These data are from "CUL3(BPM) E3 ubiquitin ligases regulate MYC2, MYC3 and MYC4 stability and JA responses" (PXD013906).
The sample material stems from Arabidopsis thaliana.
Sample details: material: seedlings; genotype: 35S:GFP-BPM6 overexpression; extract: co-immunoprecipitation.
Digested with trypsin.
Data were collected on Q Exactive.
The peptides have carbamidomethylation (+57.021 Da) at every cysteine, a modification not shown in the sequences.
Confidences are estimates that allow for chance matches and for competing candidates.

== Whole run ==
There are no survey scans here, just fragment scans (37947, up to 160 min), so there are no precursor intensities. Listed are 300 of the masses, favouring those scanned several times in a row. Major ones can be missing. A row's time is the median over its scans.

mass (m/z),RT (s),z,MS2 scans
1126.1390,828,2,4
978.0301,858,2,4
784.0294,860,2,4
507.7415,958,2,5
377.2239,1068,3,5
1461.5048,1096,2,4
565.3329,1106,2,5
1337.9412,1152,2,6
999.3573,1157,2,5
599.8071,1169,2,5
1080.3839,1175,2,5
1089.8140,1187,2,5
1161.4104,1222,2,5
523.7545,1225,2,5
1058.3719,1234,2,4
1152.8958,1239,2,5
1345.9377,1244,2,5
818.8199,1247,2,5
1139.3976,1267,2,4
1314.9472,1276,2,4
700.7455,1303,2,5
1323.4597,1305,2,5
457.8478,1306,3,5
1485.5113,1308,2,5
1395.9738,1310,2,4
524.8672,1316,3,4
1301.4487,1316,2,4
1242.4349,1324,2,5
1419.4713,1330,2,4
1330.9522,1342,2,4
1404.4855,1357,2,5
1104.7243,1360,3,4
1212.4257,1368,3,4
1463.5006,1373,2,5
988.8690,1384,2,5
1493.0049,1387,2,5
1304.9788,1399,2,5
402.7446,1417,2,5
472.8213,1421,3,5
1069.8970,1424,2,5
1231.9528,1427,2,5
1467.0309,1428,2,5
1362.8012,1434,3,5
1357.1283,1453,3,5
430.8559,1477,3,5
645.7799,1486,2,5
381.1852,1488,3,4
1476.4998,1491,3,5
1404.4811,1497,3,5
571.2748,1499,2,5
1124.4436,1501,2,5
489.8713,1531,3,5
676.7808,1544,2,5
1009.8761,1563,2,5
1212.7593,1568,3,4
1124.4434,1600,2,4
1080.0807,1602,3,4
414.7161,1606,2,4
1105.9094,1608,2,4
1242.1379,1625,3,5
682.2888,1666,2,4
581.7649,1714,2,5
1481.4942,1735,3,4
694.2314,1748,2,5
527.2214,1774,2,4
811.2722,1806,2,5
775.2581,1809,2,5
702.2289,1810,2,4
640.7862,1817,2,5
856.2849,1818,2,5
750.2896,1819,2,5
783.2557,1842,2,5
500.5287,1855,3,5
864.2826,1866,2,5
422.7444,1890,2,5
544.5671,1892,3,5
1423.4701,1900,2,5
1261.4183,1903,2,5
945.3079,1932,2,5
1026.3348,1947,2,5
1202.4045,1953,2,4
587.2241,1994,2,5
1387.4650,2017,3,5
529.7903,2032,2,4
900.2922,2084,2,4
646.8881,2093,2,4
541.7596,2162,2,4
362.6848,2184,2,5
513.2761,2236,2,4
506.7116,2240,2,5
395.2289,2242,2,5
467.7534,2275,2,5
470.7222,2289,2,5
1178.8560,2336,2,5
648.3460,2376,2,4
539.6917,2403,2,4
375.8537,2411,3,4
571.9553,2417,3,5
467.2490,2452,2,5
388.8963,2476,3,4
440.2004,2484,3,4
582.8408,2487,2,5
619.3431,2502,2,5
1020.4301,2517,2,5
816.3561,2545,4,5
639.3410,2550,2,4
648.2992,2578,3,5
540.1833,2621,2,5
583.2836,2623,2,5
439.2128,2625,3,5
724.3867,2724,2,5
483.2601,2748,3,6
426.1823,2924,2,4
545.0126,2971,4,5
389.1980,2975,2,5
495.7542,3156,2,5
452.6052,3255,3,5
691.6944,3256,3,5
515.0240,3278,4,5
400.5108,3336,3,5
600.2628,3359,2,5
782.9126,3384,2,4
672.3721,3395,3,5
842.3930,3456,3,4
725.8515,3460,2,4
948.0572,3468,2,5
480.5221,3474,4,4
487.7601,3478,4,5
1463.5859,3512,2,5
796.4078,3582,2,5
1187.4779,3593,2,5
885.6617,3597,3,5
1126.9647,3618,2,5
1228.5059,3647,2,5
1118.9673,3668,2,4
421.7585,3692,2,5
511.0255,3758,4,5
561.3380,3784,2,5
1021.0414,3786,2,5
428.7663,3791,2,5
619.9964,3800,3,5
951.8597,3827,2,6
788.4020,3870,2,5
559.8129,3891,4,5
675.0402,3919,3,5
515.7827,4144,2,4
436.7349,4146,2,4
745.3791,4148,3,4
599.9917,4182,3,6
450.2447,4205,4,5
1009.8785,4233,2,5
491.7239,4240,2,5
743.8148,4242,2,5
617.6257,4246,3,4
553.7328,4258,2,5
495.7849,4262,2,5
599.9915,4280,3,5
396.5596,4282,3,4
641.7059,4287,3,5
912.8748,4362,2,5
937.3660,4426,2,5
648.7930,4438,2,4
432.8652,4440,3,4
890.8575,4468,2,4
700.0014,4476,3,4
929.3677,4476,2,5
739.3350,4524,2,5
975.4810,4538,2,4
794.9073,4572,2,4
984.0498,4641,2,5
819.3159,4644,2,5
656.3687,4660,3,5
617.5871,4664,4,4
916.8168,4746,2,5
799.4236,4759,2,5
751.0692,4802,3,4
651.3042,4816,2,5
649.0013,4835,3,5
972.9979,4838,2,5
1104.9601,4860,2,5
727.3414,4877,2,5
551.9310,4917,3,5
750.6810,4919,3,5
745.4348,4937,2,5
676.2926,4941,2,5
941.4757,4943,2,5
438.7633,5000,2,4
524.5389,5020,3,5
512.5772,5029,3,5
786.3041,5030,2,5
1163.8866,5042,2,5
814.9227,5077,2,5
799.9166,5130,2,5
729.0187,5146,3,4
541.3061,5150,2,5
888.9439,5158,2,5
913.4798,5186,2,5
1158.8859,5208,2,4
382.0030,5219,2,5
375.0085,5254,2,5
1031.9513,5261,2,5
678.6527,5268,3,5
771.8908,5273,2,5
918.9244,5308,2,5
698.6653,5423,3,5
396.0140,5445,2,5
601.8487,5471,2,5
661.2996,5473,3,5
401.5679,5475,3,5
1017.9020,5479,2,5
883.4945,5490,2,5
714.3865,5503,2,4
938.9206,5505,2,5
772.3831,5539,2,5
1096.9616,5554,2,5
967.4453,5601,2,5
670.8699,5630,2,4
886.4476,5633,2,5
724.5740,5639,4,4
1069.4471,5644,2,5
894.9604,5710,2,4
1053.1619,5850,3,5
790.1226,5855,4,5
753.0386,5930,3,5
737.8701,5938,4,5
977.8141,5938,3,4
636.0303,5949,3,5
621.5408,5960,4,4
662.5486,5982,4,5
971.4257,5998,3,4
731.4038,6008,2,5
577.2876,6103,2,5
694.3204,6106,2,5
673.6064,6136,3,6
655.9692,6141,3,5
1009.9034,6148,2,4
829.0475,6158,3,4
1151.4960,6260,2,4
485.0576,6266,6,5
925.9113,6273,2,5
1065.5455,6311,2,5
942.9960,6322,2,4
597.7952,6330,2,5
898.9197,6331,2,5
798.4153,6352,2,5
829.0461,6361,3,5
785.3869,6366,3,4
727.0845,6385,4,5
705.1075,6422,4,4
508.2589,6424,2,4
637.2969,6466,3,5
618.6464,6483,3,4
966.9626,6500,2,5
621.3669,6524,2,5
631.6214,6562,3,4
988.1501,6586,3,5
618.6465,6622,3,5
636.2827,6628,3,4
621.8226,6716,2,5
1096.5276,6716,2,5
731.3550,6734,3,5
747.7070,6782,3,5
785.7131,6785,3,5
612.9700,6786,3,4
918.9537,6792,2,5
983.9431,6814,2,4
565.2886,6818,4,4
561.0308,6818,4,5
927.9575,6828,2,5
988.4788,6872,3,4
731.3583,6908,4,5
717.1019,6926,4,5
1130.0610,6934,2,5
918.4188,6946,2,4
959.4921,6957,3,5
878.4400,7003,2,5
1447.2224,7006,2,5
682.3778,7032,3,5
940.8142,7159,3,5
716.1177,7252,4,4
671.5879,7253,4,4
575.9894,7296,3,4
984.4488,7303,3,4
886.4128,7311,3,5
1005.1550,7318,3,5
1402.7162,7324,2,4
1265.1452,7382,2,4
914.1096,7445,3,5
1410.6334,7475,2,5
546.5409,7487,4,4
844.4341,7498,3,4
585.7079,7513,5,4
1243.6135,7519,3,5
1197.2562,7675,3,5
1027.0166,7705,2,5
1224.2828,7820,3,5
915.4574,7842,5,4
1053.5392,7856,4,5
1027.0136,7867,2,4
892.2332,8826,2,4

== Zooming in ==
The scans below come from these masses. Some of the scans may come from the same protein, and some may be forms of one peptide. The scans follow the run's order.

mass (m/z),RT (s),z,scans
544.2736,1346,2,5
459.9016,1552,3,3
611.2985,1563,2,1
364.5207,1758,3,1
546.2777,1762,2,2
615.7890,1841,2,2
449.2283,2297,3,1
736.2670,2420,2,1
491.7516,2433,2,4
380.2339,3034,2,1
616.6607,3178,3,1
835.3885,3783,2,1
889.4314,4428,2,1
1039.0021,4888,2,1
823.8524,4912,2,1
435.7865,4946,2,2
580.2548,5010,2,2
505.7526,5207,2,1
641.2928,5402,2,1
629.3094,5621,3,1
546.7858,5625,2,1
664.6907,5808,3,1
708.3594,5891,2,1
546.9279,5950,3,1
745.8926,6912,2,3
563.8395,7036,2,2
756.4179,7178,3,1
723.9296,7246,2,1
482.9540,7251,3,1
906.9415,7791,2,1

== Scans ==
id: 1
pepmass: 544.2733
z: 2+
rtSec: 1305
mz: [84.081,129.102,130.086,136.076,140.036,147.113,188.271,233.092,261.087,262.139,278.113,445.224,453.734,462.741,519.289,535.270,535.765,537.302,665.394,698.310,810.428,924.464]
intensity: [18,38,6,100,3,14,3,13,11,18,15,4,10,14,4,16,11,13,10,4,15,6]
Call: no peptide assigned

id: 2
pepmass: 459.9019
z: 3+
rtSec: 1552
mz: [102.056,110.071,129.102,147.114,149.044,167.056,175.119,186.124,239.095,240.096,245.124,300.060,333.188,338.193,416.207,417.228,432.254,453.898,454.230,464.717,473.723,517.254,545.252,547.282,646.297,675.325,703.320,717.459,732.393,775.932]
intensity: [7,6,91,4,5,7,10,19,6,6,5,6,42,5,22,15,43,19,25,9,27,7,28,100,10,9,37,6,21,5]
Call: RMQETGKDVASR (confidence 0.99)
Protein: NAB domain-containing protein (At1g64330, A0A5S9WRX0)
Annotation: 547.282 is y(5), 432.254 is y(4), 333.188 is y(3), 703.320 is b(6), 545.252 is b(4), 473.723 is b(8)(2+), 454.230 is p-NH3(3+), 416.207 is b(3), 732.393 is y(7), 453.898 is p-H2O(3+), 186.124 is internal GK, 417.228 is y(8)(2+), 175.119 is y(1), 646.297 is b(5), 675.325 is a(6), 464.717 is b(8)-H2O(2+), 517.254 is a(4), 102.056 is imm. E, 338.193 is y(6)(2+), 245.124 is y(2)-NH3

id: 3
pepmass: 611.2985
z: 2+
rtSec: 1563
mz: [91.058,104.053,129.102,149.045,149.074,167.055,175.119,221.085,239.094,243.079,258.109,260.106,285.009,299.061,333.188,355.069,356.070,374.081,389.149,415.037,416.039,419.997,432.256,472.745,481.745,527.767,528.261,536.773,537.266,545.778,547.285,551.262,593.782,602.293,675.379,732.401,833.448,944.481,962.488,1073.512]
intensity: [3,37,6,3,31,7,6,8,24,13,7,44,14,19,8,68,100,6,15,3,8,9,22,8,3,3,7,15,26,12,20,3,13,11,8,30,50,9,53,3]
Relative to scan 2, the neutral mass is about 156.10 Da lighter. Shared peaks include scan 2's y(1), y(3), y(4), y(5) and y(7). Moved by the same mass: scan 2's b(3) to 260.106 (b(2) here), b(4) to 389.149 (b(3) here).
Call: MQETGKDVASR (confidence 0.99)
Protein: NAB domain-containing protein (At1g64330, A0A5S9WRX0)
Annotation: 962.488 is y(9), 833.448 is y(8), 260.106 is b(2), 104.053 is imm. M, 732.401 is y(7), 537.266 is y(10)-NH3(2+), 432.256 is y(4), 547.285 is y(5), 536.773 is y(10)-H2O(2+), 389.149 is b(3), 243.079 is b(2)-NH3, 545.778 is y(10)(2+), 602.293 is p-H2O(2+), 944.481 is y(9)-H2O, 472.745 is y(9)-H2O(2+), 675.379 is y(6), 333.188 is y(3), 258.109 is internal QE, 175.119 is y(1), 481.745 is y(9)(2+)

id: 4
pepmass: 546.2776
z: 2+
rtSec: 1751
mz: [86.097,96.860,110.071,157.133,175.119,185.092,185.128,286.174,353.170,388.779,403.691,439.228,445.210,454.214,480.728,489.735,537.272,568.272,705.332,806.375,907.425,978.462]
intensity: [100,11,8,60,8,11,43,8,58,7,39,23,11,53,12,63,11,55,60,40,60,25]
Call: IATTHETYR (confidence 0.99)
Protein: NAB domain-containing protein (At1g64330, A0A5S9WRX0)
Annotation: 86.097 is imm. L/I, 489.735 is y(8)(2+), 157.133 is a(2), 705.332 is y(5), 907.425 is y(7), 353.170 is y(5)(2+), 568.272 is y(4), 454.214 is y(7)(2+), 185.128 is b(2), 806.375 is y(6), 403.691 is y(6)(2+), 978.462 is y(8), 439.228 is y(3), 480.728 is y(8)-H2O(2+), 445.210 is y(7)-H2O(2+), 537.272 is p-H2O(2+), 110.071 is imm. H, 175.119 is y(1), 286.174 is b(3)

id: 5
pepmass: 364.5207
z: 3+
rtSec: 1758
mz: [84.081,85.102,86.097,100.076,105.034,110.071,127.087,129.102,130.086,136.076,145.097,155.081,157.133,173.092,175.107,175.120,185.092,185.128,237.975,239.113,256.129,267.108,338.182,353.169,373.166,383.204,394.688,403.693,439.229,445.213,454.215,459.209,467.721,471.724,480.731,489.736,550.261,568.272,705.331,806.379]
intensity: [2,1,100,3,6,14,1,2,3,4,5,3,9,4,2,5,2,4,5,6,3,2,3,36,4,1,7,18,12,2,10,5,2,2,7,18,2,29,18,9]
The same neutral mass as scan 4, at another charge and at about the same time. Recurring here: scan 4's y(3), y(4), y(5), y(5)(2+), y(6), y(6)(2+), y(7)(2+) and y(8)(2+).
Call: IATTHETYR (confidence 0.99)
Protein: NAB domain-containing protein (At1g64330, A0A5S9WRX0)
Annotation: 86.097 is imm. L/I, 353.169 is y(5)(2+), 568.272 is y(4), 403.693 is y(6)(2+), 705.331 is y(5), 489.736 is y(8)(2+), 110.071 is imm. H, 439.229 is y(3), 454.215 is y(7)(2+), 157.133 is a(2), 806.379 is y(6), 480.731 is y(8)-H2O(2+), 394.688 is y(6)-H2O(2+), 239.113 is internal TH, 175.120 is y(1), 145.097 is internal AT-CO, 136.076 is imm. Y, 185.128 is b(2), 173.092 is internal AT, 338.182 is y(2), 155.081 is internal AT-H2O, 267.108 is internal HE, 550.261 is y(4)-H2O, 445.213 is y(7)-H2O(2+)

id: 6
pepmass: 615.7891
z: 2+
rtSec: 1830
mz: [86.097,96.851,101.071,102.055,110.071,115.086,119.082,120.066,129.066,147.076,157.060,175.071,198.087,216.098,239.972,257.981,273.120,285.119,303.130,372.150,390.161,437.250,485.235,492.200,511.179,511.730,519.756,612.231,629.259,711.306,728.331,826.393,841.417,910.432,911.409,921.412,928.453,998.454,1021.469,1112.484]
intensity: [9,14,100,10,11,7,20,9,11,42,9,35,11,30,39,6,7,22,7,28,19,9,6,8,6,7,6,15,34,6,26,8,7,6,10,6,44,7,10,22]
Call: SSQSLVHSNGNT (confidence 0.99)
Annotation: 101.071 is imm. Q, 928.453 is y(9), 147.076 is a(2), 175.071 is b(2), 629.259 is y(6), 216.098 is y(2)-H2O, 372.150 is b(4)-H2O, 728.331 is y(7), 285.119 is b(3)-H2O, 390.161 is b(4), 612.231 is y(6)-NH3, 110.071 is imm. H, 911.409 is y(9)-NH3, 102.055 is y(1)-H2O, 120.066 is y(1), 437.250 is internal SLVH, 86.097 is imm. L/I, 157.060 is b(2)-H2O, 492.200 is y(5), 826.393 is b(8), 303.130 is b(3), 273.120 is y(3)-H2O, 841.417 is y(8), 910.432 is y(9)-H2O, 485.235 is b(5)-H2O, 711.306 is y(7)-NH3, 519.756 is y(10)-H2O(2+)

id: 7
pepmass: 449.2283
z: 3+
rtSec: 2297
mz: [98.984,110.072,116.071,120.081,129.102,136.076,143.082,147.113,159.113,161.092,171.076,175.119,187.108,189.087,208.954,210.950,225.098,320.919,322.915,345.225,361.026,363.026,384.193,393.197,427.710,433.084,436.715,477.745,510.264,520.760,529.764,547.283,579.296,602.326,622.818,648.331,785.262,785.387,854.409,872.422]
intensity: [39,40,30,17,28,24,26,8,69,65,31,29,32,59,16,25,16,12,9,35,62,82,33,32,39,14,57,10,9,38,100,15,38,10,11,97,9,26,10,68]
Call: TSVSVSHTSDAVR (confidence 0.99)
Protein: tRNA(adenine(34)) deaminase, chloroplastic (TADA, Q9S7I0)
Annotation: 529.764 is y(10)(2+), 648.331 is y(6), 159.113 is internal SV-CO, 872.422 is y(8), 161.092 is a(2), 189.087 is b(2), 436.715 is y(8)(2+), 110.072 is imm. H, 427.710 is y(8)-H2O(2+), 520.760 is y(10)-H2O(2+), 579.296 is y(11)(2+), 345.225 is y(3), 384.193 is y(7)-H2O(2+), 393.197 is y(7)(2+), 187.108 is internal SV, 171.076 is b(2)-H2O, 175.119 is y(1), 785.387 is y(7), 225.098 is internal SH, 547.283 is y(5), 622.818 is y(12)(2+), 854.409 is y(8)-H2O

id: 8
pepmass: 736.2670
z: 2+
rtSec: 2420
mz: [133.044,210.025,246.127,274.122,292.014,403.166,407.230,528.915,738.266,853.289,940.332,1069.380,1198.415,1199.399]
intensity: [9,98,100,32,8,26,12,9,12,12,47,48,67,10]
Call: CLEESDECCGGR (confidence 0.90)
Protein: tRNA(adenine(34)) deaminase, chloroplastic (TADA, Q9S7I0)
Annotation: 246.127 is a(2), 1198.415 is y(10), 1069.380 is y(9), 940.332 is y(8), 274.122 is b(2), 403.166 is b(3), 853.289 is y(7), 738.266 is y(6), 133.044 is a(1)

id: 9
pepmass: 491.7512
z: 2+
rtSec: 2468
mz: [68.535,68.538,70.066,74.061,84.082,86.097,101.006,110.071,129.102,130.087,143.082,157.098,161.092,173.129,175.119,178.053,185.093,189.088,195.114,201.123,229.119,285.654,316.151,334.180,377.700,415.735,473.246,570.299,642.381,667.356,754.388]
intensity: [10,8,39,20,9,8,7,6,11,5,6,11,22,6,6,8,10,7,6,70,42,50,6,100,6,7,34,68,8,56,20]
Call: DLSPPPNSR (confidence 0.99)
Protein: Protein CANDIDATE G-PROTEIN COUPLED RECEPTOR 7 (CAND7, F4JY11)
Annotation: 334.180 is y(6)(2+), 201.123 is a(2), 570.299 is y(5), 667.356 is y(6), 285.654 is y(5)(2+), 229.119 is b(2), 70.066 is imm. P, 473.246 is y(4), 754.388 is y(7), 157.098 is internal SP-CO, 185.093 is internal SP, 86.097 is imm. L/I, 377.700 is y(7)(2+), 316.151 is b(3), 175.119 is y(1), 195.114 is internal PP

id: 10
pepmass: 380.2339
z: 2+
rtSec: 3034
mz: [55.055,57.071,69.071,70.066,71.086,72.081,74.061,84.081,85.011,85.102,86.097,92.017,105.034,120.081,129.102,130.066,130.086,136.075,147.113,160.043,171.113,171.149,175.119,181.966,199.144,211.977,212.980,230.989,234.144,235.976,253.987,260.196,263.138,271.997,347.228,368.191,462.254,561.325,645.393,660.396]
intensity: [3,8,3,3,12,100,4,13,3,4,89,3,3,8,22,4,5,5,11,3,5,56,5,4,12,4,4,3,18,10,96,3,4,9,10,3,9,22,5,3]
Call: VVVDSLK (confidence 0.99)
Protein: Gb|AAF69708.1 (Q9FLI6)
Annotation: 72.081 is imm. V, 86.097 is imm. L/I, 171.149 is a(2), 129.102 is y(1)-H2O, 561.325 is y(5), 84.081 is imm. K-NH3, 199.144 is b(2), 147.113 is y(1), 347.228 is y(3), 462.254 is y(4), 130.086 is y(1)-NH3, 660.396 is y(6), 260.196 is y(2)

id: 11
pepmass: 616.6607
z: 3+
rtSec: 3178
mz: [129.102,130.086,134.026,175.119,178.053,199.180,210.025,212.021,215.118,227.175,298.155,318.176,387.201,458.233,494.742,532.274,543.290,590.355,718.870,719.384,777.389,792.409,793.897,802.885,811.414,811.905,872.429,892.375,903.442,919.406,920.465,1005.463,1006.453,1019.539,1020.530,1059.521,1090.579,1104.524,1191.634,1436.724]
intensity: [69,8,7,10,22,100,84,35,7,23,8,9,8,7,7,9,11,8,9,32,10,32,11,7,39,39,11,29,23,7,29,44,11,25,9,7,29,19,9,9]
Call: LIGQGSTTAVQSDSKVEK (confidence 0.90)
Protein: tRNA(adenine(34)) deaminase, chloroplastic (TADA, Q9S7I0)
Annotation: 199.180 is a(2), 129.102 is y(1)-H2O, 811.414 is y(16)(2+), 792.409 is y(7), 1090.579 is y(10), 920.465 is y(8), 1019.539 is y(9), 903.442 is y(8)-NH3, 227.175 is b(2), 718.870 is y(14)(2+), 1436.724 is y(14), 1191.634 is y(11), 130.086 is y(1)-NH3, 590.355 is y(5), 802.885 is y(16)-NH3(2+)

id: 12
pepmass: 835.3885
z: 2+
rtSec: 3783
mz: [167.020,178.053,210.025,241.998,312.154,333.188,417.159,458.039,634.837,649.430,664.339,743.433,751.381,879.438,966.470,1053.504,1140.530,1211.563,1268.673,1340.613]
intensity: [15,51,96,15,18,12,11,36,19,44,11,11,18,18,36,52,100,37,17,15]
Call: LSEEASSSQSSLMASR (confidence 0.99)
Protein: tRNA(adenine(34)) deaminase, chloroplastic (TADA, Q9S7I0)
Annotation: 1140.530 is y(11), 1053.504 is y(10), 1211.563 is y(12), 966.470 is y(9), 879.438 is y(8), 751.381 is y(7), 312.154 is b(3)-H2O, 1340.613 is y(13), 333.188 is y(3), 664.339 is y(6), 417.159 is internal SEEA

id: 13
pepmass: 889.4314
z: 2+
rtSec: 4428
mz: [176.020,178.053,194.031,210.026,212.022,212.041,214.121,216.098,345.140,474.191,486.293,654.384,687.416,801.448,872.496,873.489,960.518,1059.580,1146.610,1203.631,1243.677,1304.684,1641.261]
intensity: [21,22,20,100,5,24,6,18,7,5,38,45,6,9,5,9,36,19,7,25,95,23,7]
Call: SQEETGSVSADSALIQR (confidence 0.99)
Protein: tRNA(adenine(34)) deaminase, chloroplastic (TADA, Q9S7I0)
Annotation: 960.518 is y(9), 1203.631 is y(12), 1304.684 is y(13), 1059.580 is y(10), 216.098 is b(2), 873.489 is y(8), 1146.610 is y(11), 345.140 is b(3), 687.416 is y(6), 474.191 is b(4)

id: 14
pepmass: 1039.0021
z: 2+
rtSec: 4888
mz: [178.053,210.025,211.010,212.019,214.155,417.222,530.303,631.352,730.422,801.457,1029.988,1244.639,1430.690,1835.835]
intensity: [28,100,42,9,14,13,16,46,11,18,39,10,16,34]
Call: QIFEEGENSNQAVTLNQR (confidence 0.90)
Protein: tRNA(adenine(34)) deaminase, chloroplastic (TADA, Q9S7I0)
Annotation: 631.352 is y(5), 1029.988 is p-H2O(2+), 1835.835 is y(16), 801.457 is y(7), 1430.690 is y(13), 530.303 is y(4), 214.155 is a(2), 417.222 is y(3), 730.422 is y(6), 1244.639 is y(11)

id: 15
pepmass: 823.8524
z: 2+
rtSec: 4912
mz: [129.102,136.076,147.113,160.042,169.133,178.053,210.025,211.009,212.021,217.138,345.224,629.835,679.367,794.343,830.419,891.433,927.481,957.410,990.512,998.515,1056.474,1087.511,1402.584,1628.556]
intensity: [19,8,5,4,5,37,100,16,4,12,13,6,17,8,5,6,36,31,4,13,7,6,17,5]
Call: LMGCEVYSSCDGIR (confidence 0.90)
Protein: tRNA(adenine(34)) deaminase, chloroplastic (TADA, Q9S7I0)
Annotation: 957.410 is y(8), 1402.584 is y(12), 345.224 is y(3), 217.138 is a(2), 794.343 is y(7), 136.076 is imm. Y, 1056.474 is y(9)

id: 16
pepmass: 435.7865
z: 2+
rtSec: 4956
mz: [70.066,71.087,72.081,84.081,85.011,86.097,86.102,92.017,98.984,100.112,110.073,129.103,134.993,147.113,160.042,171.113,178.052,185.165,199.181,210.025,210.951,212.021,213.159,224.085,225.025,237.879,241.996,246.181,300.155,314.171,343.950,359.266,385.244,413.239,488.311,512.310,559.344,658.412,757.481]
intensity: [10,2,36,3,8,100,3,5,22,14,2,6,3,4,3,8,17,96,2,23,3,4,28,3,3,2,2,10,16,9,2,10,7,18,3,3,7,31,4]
Call: LVVAELVK (confidence 0.99)
Protein: NAB domain-containing protein (At1g64330, A0A5S9WRX0)
Annotation: 86.097 is imm. L/I, 185.165 is a(2), 72.081 is imm. V, 658.412 is y(6), 213.159 is b(2), 413.239 is internal VAEL, 300.155 is internal VAE, 246.181 is y(2), 359.266 is y(3), 314.171 is internal AEL, 171.113 is internal VA, 559.344 is y(5), 129.103 is y(1)-H2O, 147.113 is y(1), 757.481 is y(7), 84.081 is imm. K-NH3, 512.310 is b(5), 488.311 is y(4)

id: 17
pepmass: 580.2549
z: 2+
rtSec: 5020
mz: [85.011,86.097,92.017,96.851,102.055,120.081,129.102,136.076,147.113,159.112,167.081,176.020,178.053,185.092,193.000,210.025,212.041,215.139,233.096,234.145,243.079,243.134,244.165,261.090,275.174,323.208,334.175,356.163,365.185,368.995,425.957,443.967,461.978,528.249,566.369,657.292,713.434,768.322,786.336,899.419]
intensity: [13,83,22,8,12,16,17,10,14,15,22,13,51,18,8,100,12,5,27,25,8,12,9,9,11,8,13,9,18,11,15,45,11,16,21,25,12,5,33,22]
Call: EMLEEYMSK (confidence 0.99)
Protein: NAB domain-containing protein (At1g64330, A0A5S9WRX0)
Annotation: 86.097 is imm. L/I, 786.336 is y(6), 233.096 is a(2), 234.145 is y(2), 657.292 is y(5), 899.419 is y(7), 365.185 is y(3), 129.102 is y(1)-H2O, 528.249 is y(4), 147.113 is y(1), 102.055 is a(1), 136.076 is imm. Y, 261.090 is b(2), 356.163 is b(3)-H2O, 243.079 is b(2)-H2O, 768.322 is y(6)-H2O

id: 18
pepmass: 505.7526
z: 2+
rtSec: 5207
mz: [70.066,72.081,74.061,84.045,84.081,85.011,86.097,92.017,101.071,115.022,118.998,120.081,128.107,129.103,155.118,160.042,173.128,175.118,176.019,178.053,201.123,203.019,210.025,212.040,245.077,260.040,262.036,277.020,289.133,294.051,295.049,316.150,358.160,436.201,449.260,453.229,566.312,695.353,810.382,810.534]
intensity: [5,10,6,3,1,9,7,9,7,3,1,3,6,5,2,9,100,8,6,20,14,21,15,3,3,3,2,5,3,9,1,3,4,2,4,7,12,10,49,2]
Call: TVDEIFMR (confidence 0.99)
Protein: tRNA(adenine(34)) deaminase, chloroplastic (TADA, Q9S7I0)
Annotation: 173.128 is a(2), 810.382 is y(6), 201.123 is b(2), 566.312 is y(4), 695.353 is y(5), 72.081 is imm. V, 175.118 is y(1), 453.229 is y(3), 86.097 is imm. L/I, 74.061 is a(1), 358.160 is internal DEI, 289.133 is y(2)-NH3, 245.077 is internal DE, 316.150 is b(3), 120.081 is imm. F, 84.045 is imm. E-H2O, 436.201 is y(3)-NH3

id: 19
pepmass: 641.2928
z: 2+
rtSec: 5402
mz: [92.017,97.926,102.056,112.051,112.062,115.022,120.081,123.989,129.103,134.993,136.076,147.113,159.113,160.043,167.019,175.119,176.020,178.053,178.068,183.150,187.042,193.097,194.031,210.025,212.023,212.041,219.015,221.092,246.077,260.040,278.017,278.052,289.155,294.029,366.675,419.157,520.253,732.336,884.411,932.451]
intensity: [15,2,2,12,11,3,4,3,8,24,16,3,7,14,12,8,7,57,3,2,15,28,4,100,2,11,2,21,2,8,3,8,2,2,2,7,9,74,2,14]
Call: GYESIPDMVDR (confidence 0.98)
Protein: NAD(P)H-quinone oxidoreductase subunit T, chloroplastic (ndhT, Q9SMS0)
Annotation: 732.336 is y(6), 193.097 is a(2), 221.092 is b(2), 136.076 is imm. Y, 932.451 is y(8), 520.253 is y(4), 175.119 is y(1), 419.157 is b(4)-H2O, 366.675 is y(6)(2+), 102.056 is imm. E

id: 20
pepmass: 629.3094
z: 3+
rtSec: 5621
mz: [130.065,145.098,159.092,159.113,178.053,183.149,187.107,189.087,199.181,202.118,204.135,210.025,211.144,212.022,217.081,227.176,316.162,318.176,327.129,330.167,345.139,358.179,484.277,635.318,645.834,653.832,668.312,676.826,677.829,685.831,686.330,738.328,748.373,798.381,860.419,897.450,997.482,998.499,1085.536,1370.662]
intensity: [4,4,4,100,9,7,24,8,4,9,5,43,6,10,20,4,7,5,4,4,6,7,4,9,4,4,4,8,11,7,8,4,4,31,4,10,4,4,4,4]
Call: SVSELP[Oxidation]IM[Oxidation]HQDWLNGK (confidence 0.30)
Annotation: 159.113 is a(2), 798.381 is y(13)-NH3(2+), 187.107 is b(2), 217.081 is internal SE, 686.330 is y(11)(2+) 13C, 189.087 is internal SE-CO, 676.826 is y(11)-H2O(2+), 358.179 is y(6)-NH3(2+), 685.831 is y(11)(2+), 318.176 is y(3), 204.135 is y(2), 653.832 is y(11)-CH4SO(2+), 860.419 is y(7), 159.092 is imm. W, 997.482 is y(8), 1370.662 is y(11), 330.167 is internal SEL

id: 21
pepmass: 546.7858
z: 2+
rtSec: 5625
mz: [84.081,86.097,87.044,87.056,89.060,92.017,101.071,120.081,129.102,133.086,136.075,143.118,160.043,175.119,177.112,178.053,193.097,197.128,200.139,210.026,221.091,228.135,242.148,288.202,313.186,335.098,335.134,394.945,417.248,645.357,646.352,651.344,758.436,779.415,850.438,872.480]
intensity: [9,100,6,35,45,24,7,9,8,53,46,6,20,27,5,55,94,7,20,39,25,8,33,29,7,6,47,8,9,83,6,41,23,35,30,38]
Call: GYNLVEELR (confidence 0.99)
Protein: tRNA(adenine(34)) deaminase, chloroplastic (TADA, Q9S7I0)
Annotation: 86.097 is imm. L/I, 193.097 is a(2), 645.357 is y(5), 335.134 is b(3), 136.075 is imm. Y, 872.480 is y(7), 87.056 is imm. N, 288.202 is y(2), 175.119 is y(1), 221.091 is b(2), 758.436 is y(6), 200.139 is internal NL-CO, 417.248 is y(3), 228.135 is internal NL
Probable co-eluting peptide: AGLAQSLFER, charge 2, m/z 546.30; its peaks: 242.148 is b(3), 313.186 is b(4), 651.344 is y(5), 850.438 is y(7)

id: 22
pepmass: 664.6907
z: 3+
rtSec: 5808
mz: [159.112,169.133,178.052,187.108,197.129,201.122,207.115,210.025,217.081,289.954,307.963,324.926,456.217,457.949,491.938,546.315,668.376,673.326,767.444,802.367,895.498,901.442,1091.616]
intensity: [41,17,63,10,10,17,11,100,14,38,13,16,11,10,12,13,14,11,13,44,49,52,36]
Call: KAADTWEVPVGAVLVHDGK (confidence 0.90)
Protein: tRNA(adenine(34)) deaminase, chloroplastic (TADA, Q9S7I0)
Annotation: 901.442 is b(8), 895.498 is y(9), 802.367 is b(7), 1091.616 is y(11), 169.133 is internal VP-CO, 217.081 is internal DT, 668.376 is y(6), 767.444 is y(7), 546.315 is y(11)(2+), 456.217 is y(4), 673.326 is b(6), 187.108 is y(2)-NH3, 197.129 is internal VP

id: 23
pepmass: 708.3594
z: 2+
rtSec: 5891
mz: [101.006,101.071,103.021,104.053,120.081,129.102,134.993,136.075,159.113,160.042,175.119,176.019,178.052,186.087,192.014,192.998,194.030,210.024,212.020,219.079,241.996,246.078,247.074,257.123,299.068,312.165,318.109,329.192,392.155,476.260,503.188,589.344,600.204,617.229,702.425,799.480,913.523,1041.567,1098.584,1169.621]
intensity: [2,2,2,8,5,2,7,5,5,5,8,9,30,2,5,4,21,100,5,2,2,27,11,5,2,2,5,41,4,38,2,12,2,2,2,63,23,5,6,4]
Call: MDAGQNPLLFPGR (confidence 0.99)
Protein: tRNA(adenine(34)) deaminase, chloroplastic (TADA, Q9S7I0)
Annotation: 799.480 is y(7), 329.192 is y(3), 476.260 is y(4), 913.523 is y(8), 589.344 is y(5), 247.074 is b(2), 104.053 is imm. M, 175.119 is y(1), 1098.584 is y(10), 318.109 is b(3), 1041.567 is y(9), 120.081 is imm. F, 257.123 is internal AGQ, 1169.621 is y(11), 702.425 is y(6), 617.229 is b(6), 503.188 is b(5), 600.204 is b(6)-NH3, 186.087 is internal GQ, 219.079 is a(2), 312.165 is y(3)-NH3, 101.071 is imm. Q

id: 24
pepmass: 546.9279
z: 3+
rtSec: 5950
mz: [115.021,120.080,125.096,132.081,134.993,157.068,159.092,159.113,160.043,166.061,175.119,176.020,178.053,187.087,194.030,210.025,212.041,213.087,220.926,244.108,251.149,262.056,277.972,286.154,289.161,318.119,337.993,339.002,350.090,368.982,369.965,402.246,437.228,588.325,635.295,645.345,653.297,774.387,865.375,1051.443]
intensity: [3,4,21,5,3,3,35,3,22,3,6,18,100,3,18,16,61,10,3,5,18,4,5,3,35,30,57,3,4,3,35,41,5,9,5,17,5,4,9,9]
Call: IHWESPDEGWIGGR (confidence 0.99)
Protein: NAD(P)H-quinone oxidoreductase subunit T, chloroplastic (ndhT, Q9SMS0)
Annotation: 402.246 is y(4), 289.161 is y(3), 159.092 is imm. W, 251.149 is b(2), 645.345 is y(6), 588.325 is y(5), 865.375 is b(7), 1051.443 is b(9), 175.119 is y(1), 635.295 is b(5)-H2O, 437.228 is b(3), 653.297 is b(5), 774.387 is y(7), 286.154 is y(5)-NH3(2+)

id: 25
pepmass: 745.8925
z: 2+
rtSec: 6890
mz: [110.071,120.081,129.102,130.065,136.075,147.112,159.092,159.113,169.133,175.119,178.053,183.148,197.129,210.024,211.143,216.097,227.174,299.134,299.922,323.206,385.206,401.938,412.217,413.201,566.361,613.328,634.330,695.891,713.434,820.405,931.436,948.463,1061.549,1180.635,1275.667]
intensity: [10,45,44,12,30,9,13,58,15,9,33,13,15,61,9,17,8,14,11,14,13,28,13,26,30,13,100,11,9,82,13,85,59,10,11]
Call: QSTLIQWPSFQR (confidence 0.99)
Protein: tRNA(adenine(34)) deaminase, chloroplastic (TADA, Q9S7I0)
Annotation: 634.330 is y(5), 948.463 is y(7), 820.405 is y(6), 1061.549 is y(8), 120.081 is imm. F, 413.201 is b(4)-NH3, 216.097 is b(2), 299.134 is b(3)-H2O, 931.436 is y(7)-NH3, 159.092 is imm. W, 412.217 is b(4)-H2O, 1275.667 is y(10), 175.119 is y(1), 227.174 is internal LI

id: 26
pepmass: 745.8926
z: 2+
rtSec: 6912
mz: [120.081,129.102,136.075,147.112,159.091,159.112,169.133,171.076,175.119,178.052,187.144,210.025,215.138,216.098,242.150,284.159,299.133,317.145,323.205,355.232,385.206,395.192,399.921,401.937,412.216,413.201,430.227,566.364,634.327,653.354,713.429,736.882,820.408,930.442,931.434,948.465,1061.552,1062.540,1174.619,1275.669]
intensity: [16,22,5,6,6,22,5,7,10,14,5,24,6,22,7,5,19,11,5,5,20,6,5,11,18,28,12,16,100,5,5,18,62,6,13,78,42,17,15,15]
The same precursor as scan 25 and at about the same time. Shared peaks include scan 25's b(2), y(1), y(5), y(6), y(7), y(8) and y(10).
Call: QSTLIQWPSFQR (confidence 0.99)
Protein: tRNA(adenine(34)) deaminase, chloroplastic (TADA, Q9S7I0)
Annotation: 634.327 is y(5), 948.465 is y(7), 820.408 is y(6), 1061.552 is y(8), 413.201 is b(4)-NH3, 216.098 is b(2), 299.133 is b(3)-H2O, 412.216 is b(4)-H2O, 736.882 is p-H2O(2+), 120.081 is imm. F, 1174.619 is y(9), 1275.669 is y(10), 931.434 is y(7)-NH3, 430.227 is b(4), 317.145 is b(3), 175.119 is y(1), 242.150 is internal IQ, 215.138 is internal TL, 159.091 is imm. W, 653.354 is b(6)-H2O, 355.232 is internal LIQ, 187.144 is internal TL-CO

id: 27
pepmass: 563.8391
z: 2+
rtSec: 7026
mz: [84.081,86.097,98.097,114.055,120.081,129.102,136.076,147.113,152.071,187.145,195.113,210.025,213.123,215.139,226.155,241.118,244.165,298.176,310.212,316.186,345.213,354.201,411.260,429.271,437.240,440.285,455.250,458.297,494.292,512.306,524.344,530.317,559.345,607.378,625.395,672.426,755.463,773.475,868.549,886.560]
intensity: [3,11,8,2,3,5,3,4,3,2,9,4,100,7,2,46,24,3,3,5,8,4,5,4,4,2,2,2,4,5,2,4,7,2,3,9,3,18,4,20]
Call: KPQKSSARPK (confidence 0.90)
Protein: Myosin heavy chain-like protein (At1g32010, Q9C6W8)
Annotation: 244.165 is y(2), 773.475 is y(7), 129.102 is y(1)-H2O, 147.113 is y(1), 755.463 is y(7)-H2O, 84.081 is imm. K-NH3, 226.155 is b(2)

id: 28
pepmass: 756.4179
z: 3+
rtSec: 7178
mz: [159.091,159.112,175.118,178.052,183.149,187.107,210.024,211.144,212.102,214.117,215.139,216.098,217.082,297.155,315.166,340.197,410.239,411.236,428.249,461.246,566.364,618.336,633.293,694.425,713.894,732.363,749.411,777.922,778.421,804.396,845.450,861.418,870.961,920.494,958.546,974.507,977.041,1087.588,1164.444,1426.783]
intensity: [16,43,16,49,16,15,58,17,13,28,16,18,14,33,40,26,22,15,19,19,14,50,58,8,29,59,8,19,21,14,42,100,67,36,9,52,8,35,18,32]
Call: VNTLVWGAPNKLLGADGSWIR (confidence 0.99)
Protein: tRNA(adenine(34)) deaminase, chloroplastic (TADA, Q9S7I0)
Annotation: 861.418 is y(8), 870.961 is y(16)(2+), 974.507 is y(9), 618.336 is y(5), 845.450 is b(17)-NH3(2+), 315.166 is b(3), 920.494 is y(17)(2+), 1087.588 is y(10), 297.155 is b(3)-H2O, 1426.783 is y(13), 713.894 is y(13)(2+), 214.117 is b(2), 340.197 is internal PNK, 410.239 is b(4)-H2O, 778.421 is y(15)(2+) 13C, 428.249 is b(4), 777.922 is y(15)(2+), 216.098 is internal NT, 159.091 is imm. W, 175.118 is y(1), 215.139 is internal TL, 411.236 is internal APNK, 804.396 is y(7), 566.364 is internal PNKLL, 212.102 is internal PN, 977.041 is y(18)(2+), 749.411 is y(14)(2+)

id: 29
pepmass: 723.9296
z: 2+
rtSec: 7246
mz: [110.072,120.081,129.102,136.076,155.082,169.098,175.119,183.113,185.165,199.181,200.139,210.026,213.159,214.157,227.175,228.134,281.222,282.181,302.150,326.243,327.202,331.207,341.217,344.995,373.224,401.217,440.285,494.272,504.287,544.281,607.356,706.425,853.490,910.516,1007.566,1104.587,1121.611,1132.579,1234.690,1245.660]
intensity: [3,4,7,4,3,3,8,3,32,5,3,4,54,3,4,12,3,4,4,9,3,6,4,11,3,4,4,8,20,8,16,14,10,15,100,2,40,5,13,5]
Call: VLINPGFVLYGVR (confidence 0.99)
Protein: tRNA(adenine(34)) deaminase, chloroplastic (TADA, Q9S7I0)
Annotation: 1007.566 is y(9), 213.159 is b(2), 1121.611 is y(10), 185.165 is a(2), 504.287 is y(9)(2+), 607.356 is y(5), 910.516 is y(8), 706.425 is y(6), 1234.690 is y(11), 228.134 is internal IN, 853.490 is y(7), 326.243 is b(3), 494.272 is y(4), 175.119 is y(1), 331.207 is y(3), 199.181 is internal LI-CO, 341.217 is internal LIN, 302.150 is internal PGF, 120.081 is imm. F, 136.076 is imm. Y, 401.217 is internal PGFV, 227.175 is internal LI, 440.285 is b(4), 200.139 is internal IN-CO, 155.082 is internal PG, 1104.587 is y(10)-NH3

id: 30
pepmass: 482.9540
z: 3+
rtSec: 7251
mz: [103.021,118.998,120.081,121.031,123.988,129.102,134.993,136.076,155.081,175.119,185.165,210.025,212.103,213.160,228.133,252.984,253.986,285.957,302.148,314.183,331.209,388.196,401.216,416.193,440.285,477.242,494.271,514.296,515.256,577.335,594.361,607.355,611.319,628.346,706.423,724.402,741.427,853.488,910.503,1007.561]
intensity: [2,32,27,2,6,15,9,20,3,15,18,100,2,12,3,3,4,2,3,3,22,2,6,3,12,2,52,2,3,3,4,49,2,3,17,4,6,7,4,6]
The same neutral mass as scan 29, at another charge and at about the same time. The peaks in common include that scan's y(1), y(3), y(4), y(5), y(6), y(7), y(8) and y(9).
Call: VLINPGFVLYGVR (confidence 0.99)
Protein: tRNA(adenine(34)) deaminase, chloroplastic (TADA, Q9S7I0)
Annotation: 494.271 is y(4), 607.355 is y(5), 120.081 is imm. F, 331.209 is y(3), 136.076 is imm. Y, 185.165 is a(2), 706.423 is y(6), 175.119 is y(1), 213.160 is b(2), 440.285 is b(4), 853.488 is y(7), 1007.561 is y(9), 401.216 is internal PGFV, 741.427 is b(7), 594.361 is b(6), 724.402 is b(7)-NH3, 910.503 is y(8), 228.133 is internal IN, 302.148 is internal PGF, 577.335 is b(6)-NH3, 314.183 is y(3)-NH3, 416.193 is internal NPGF, 155.081 is internal PG, 477.242 is y(4)-NH3, 212.103 is internal NP

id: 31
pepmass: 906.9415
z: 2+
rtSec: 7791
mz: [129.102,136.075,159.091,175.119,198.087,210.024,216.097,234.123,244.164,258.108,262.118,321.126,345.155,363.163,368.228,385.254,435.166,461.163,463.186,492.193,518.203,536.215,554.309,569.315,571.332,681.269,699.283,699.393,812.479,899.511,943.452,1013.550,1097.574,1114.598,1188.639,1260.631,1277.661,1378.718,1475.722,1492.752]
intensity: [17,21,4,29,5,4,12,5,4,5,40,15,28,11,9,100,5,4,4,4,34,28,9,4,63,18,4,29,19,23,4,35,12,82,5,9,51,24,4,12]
Call: [Acetyl]-MFNTYTNSLQWPIR (confidence 0.99)
Protein: tRNA(adenine(34)) deaminase, chloroplastic (TADA, Q9S7I0)
Annotation: 385.254 is y(3), 1114.598 is y(9), 571.332 is y(4), 1277.661 is y(10), 262.118 is internal FN, 1013.550 is y(8), 518.203 is b(4)-H2O, 699.393 is y(5), 175.119 is y(1), 345.155 is internal FNT-H2O, 536.215 is b(4), 1378.718 is y(11), 899.511 is y(7), 136.075 is imm. Y, 812.479 is y(6), 681.269 is b(5)-H2O, 321.126 is b(2), 216.097 is internal NT, 1492.752 is y(12), 1097.574 is y(9)-NH3, 363.163 is internal FNT, 554.309 is y(4)-NH3, 1260.631 is y(10)-NH3, 368.228 is y(3)-NH3, 198.087 is internal NT-H2O, 435.166 is b(3), 234.123 is internal FN-CO, 699.283 is b(5), 159.091 is imm. W, 1475.722 is y(12)-NH3

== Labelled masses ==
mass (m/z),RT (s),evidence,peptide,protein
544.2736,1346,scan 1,unlabelled,-
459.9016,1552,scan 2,RMQETGKDVASR,NAB domain-containing protein (A0A5S9WRX0)
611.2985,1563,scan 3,MQETGKDVASR,NAB domain-containing protein (A0A5S9WRX0)
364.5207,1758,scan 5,IATTHETYR,NAB domain-containing protein (A0A5S9WRX0)
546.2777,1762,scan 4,IATTHETYR,NAB domain-containing protein (A0A5S9WRX0)
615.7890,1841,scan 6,SSQSLVHSNGNT,-
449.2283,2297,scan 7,TSVSVSHTSDAVR,TADA
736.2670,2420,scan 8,CLEESDECCGGR,TADA
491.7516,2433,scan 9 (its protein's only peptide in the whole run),DLSPPPNSR,CAND7 (rests on one peptide)
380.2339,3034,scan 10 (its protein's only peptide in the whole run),VVVDSLK,Gb|AAF69708.1 (Q9FLI6) (rests on one peptide)
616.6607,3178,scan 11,LIGQGSTTAVQSDSKVEK,TADA
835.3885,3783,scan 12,LSEEASSSQSSLMASR,TADA
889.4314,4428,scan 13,SQEETGSVSADSALIQR,TADA
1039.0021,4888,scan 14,QIFEEGENSNQAVTLNQR,TADA
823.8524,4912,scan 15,LMGCEVYSSCDGIR,TADA
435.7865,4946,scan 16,LVVAELVK,NAB domain-containing protein (A0A5S9WRX0)
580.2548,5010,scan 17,EMLEEYMSK,NAB domain-containing protein (A0A5S9WRX0)
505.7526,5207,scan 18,TVDEIFMR,TADA
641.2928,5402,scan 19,GYESIPDMVDR,ndhT
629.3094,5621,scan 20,SVSELP[Oxidation]IM[Oxidation]HQDWLNGK (only a guess),-
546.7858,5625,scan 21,GYNLVEELR,TADA
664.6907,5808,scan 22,KAADTWEVPVGAVLVHDGK,TADA
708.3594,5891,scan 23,MDAGQNPLLFPGR,TADA
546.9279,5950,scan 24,IHWESPDEGWIGGR,ndhT
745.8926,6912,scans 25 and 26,QSTLIQWPSFQR,TADA
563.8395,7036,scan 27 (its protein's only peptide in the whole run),KPQKSSARPK,Myosin heavy chain-like protein (Q9C6W8) (rests on one peptide)
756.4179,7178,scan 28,VNTLVWGAPNKLLGADGSWIR,TADA
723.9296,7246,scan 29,VLINPGFVLYGVR,TADA
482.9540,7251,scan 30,VLINPGFVLYGVR,TADA
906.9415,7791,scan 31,[Acetyl]-MFNTYTNSLQWPIR,TADA

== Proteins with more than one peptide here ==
- Scans 2, 3, 4, 5, 16 and 17: 5 peptides of NAB domain-containing protein (At1g64330, A0A5S9WRX0). These scans cover residues 57-64, 307-315, 322-333 and 411-419 of its 555 residues.
- Scans 7, 8, 11, 12, 13, 14, 15, 18, 21, 22, 23, 25, 26, 28, 29, 30 and 31: 15 peptides of tRNA(adenine(34)) deaminase, chloroplastic (TADA, Q9S7I0). These scans cover residues 1-14, 69-93, 102-115, 125-136, 343-360, 555-567, 579-596, 628-643, 1014-1026, 1064-1080, 1108-1115, 1123-1141, 1146-1154 and 1201-1221 of its 1307 residues.
- Scans 19 and 24: 2 peptides of NAD(P)H-quinone oxidoreductase subunit T, chloroplastic (ndhT, Q9SMS0). These scans cover residues 63-76 and 198-208 of its 249 residues.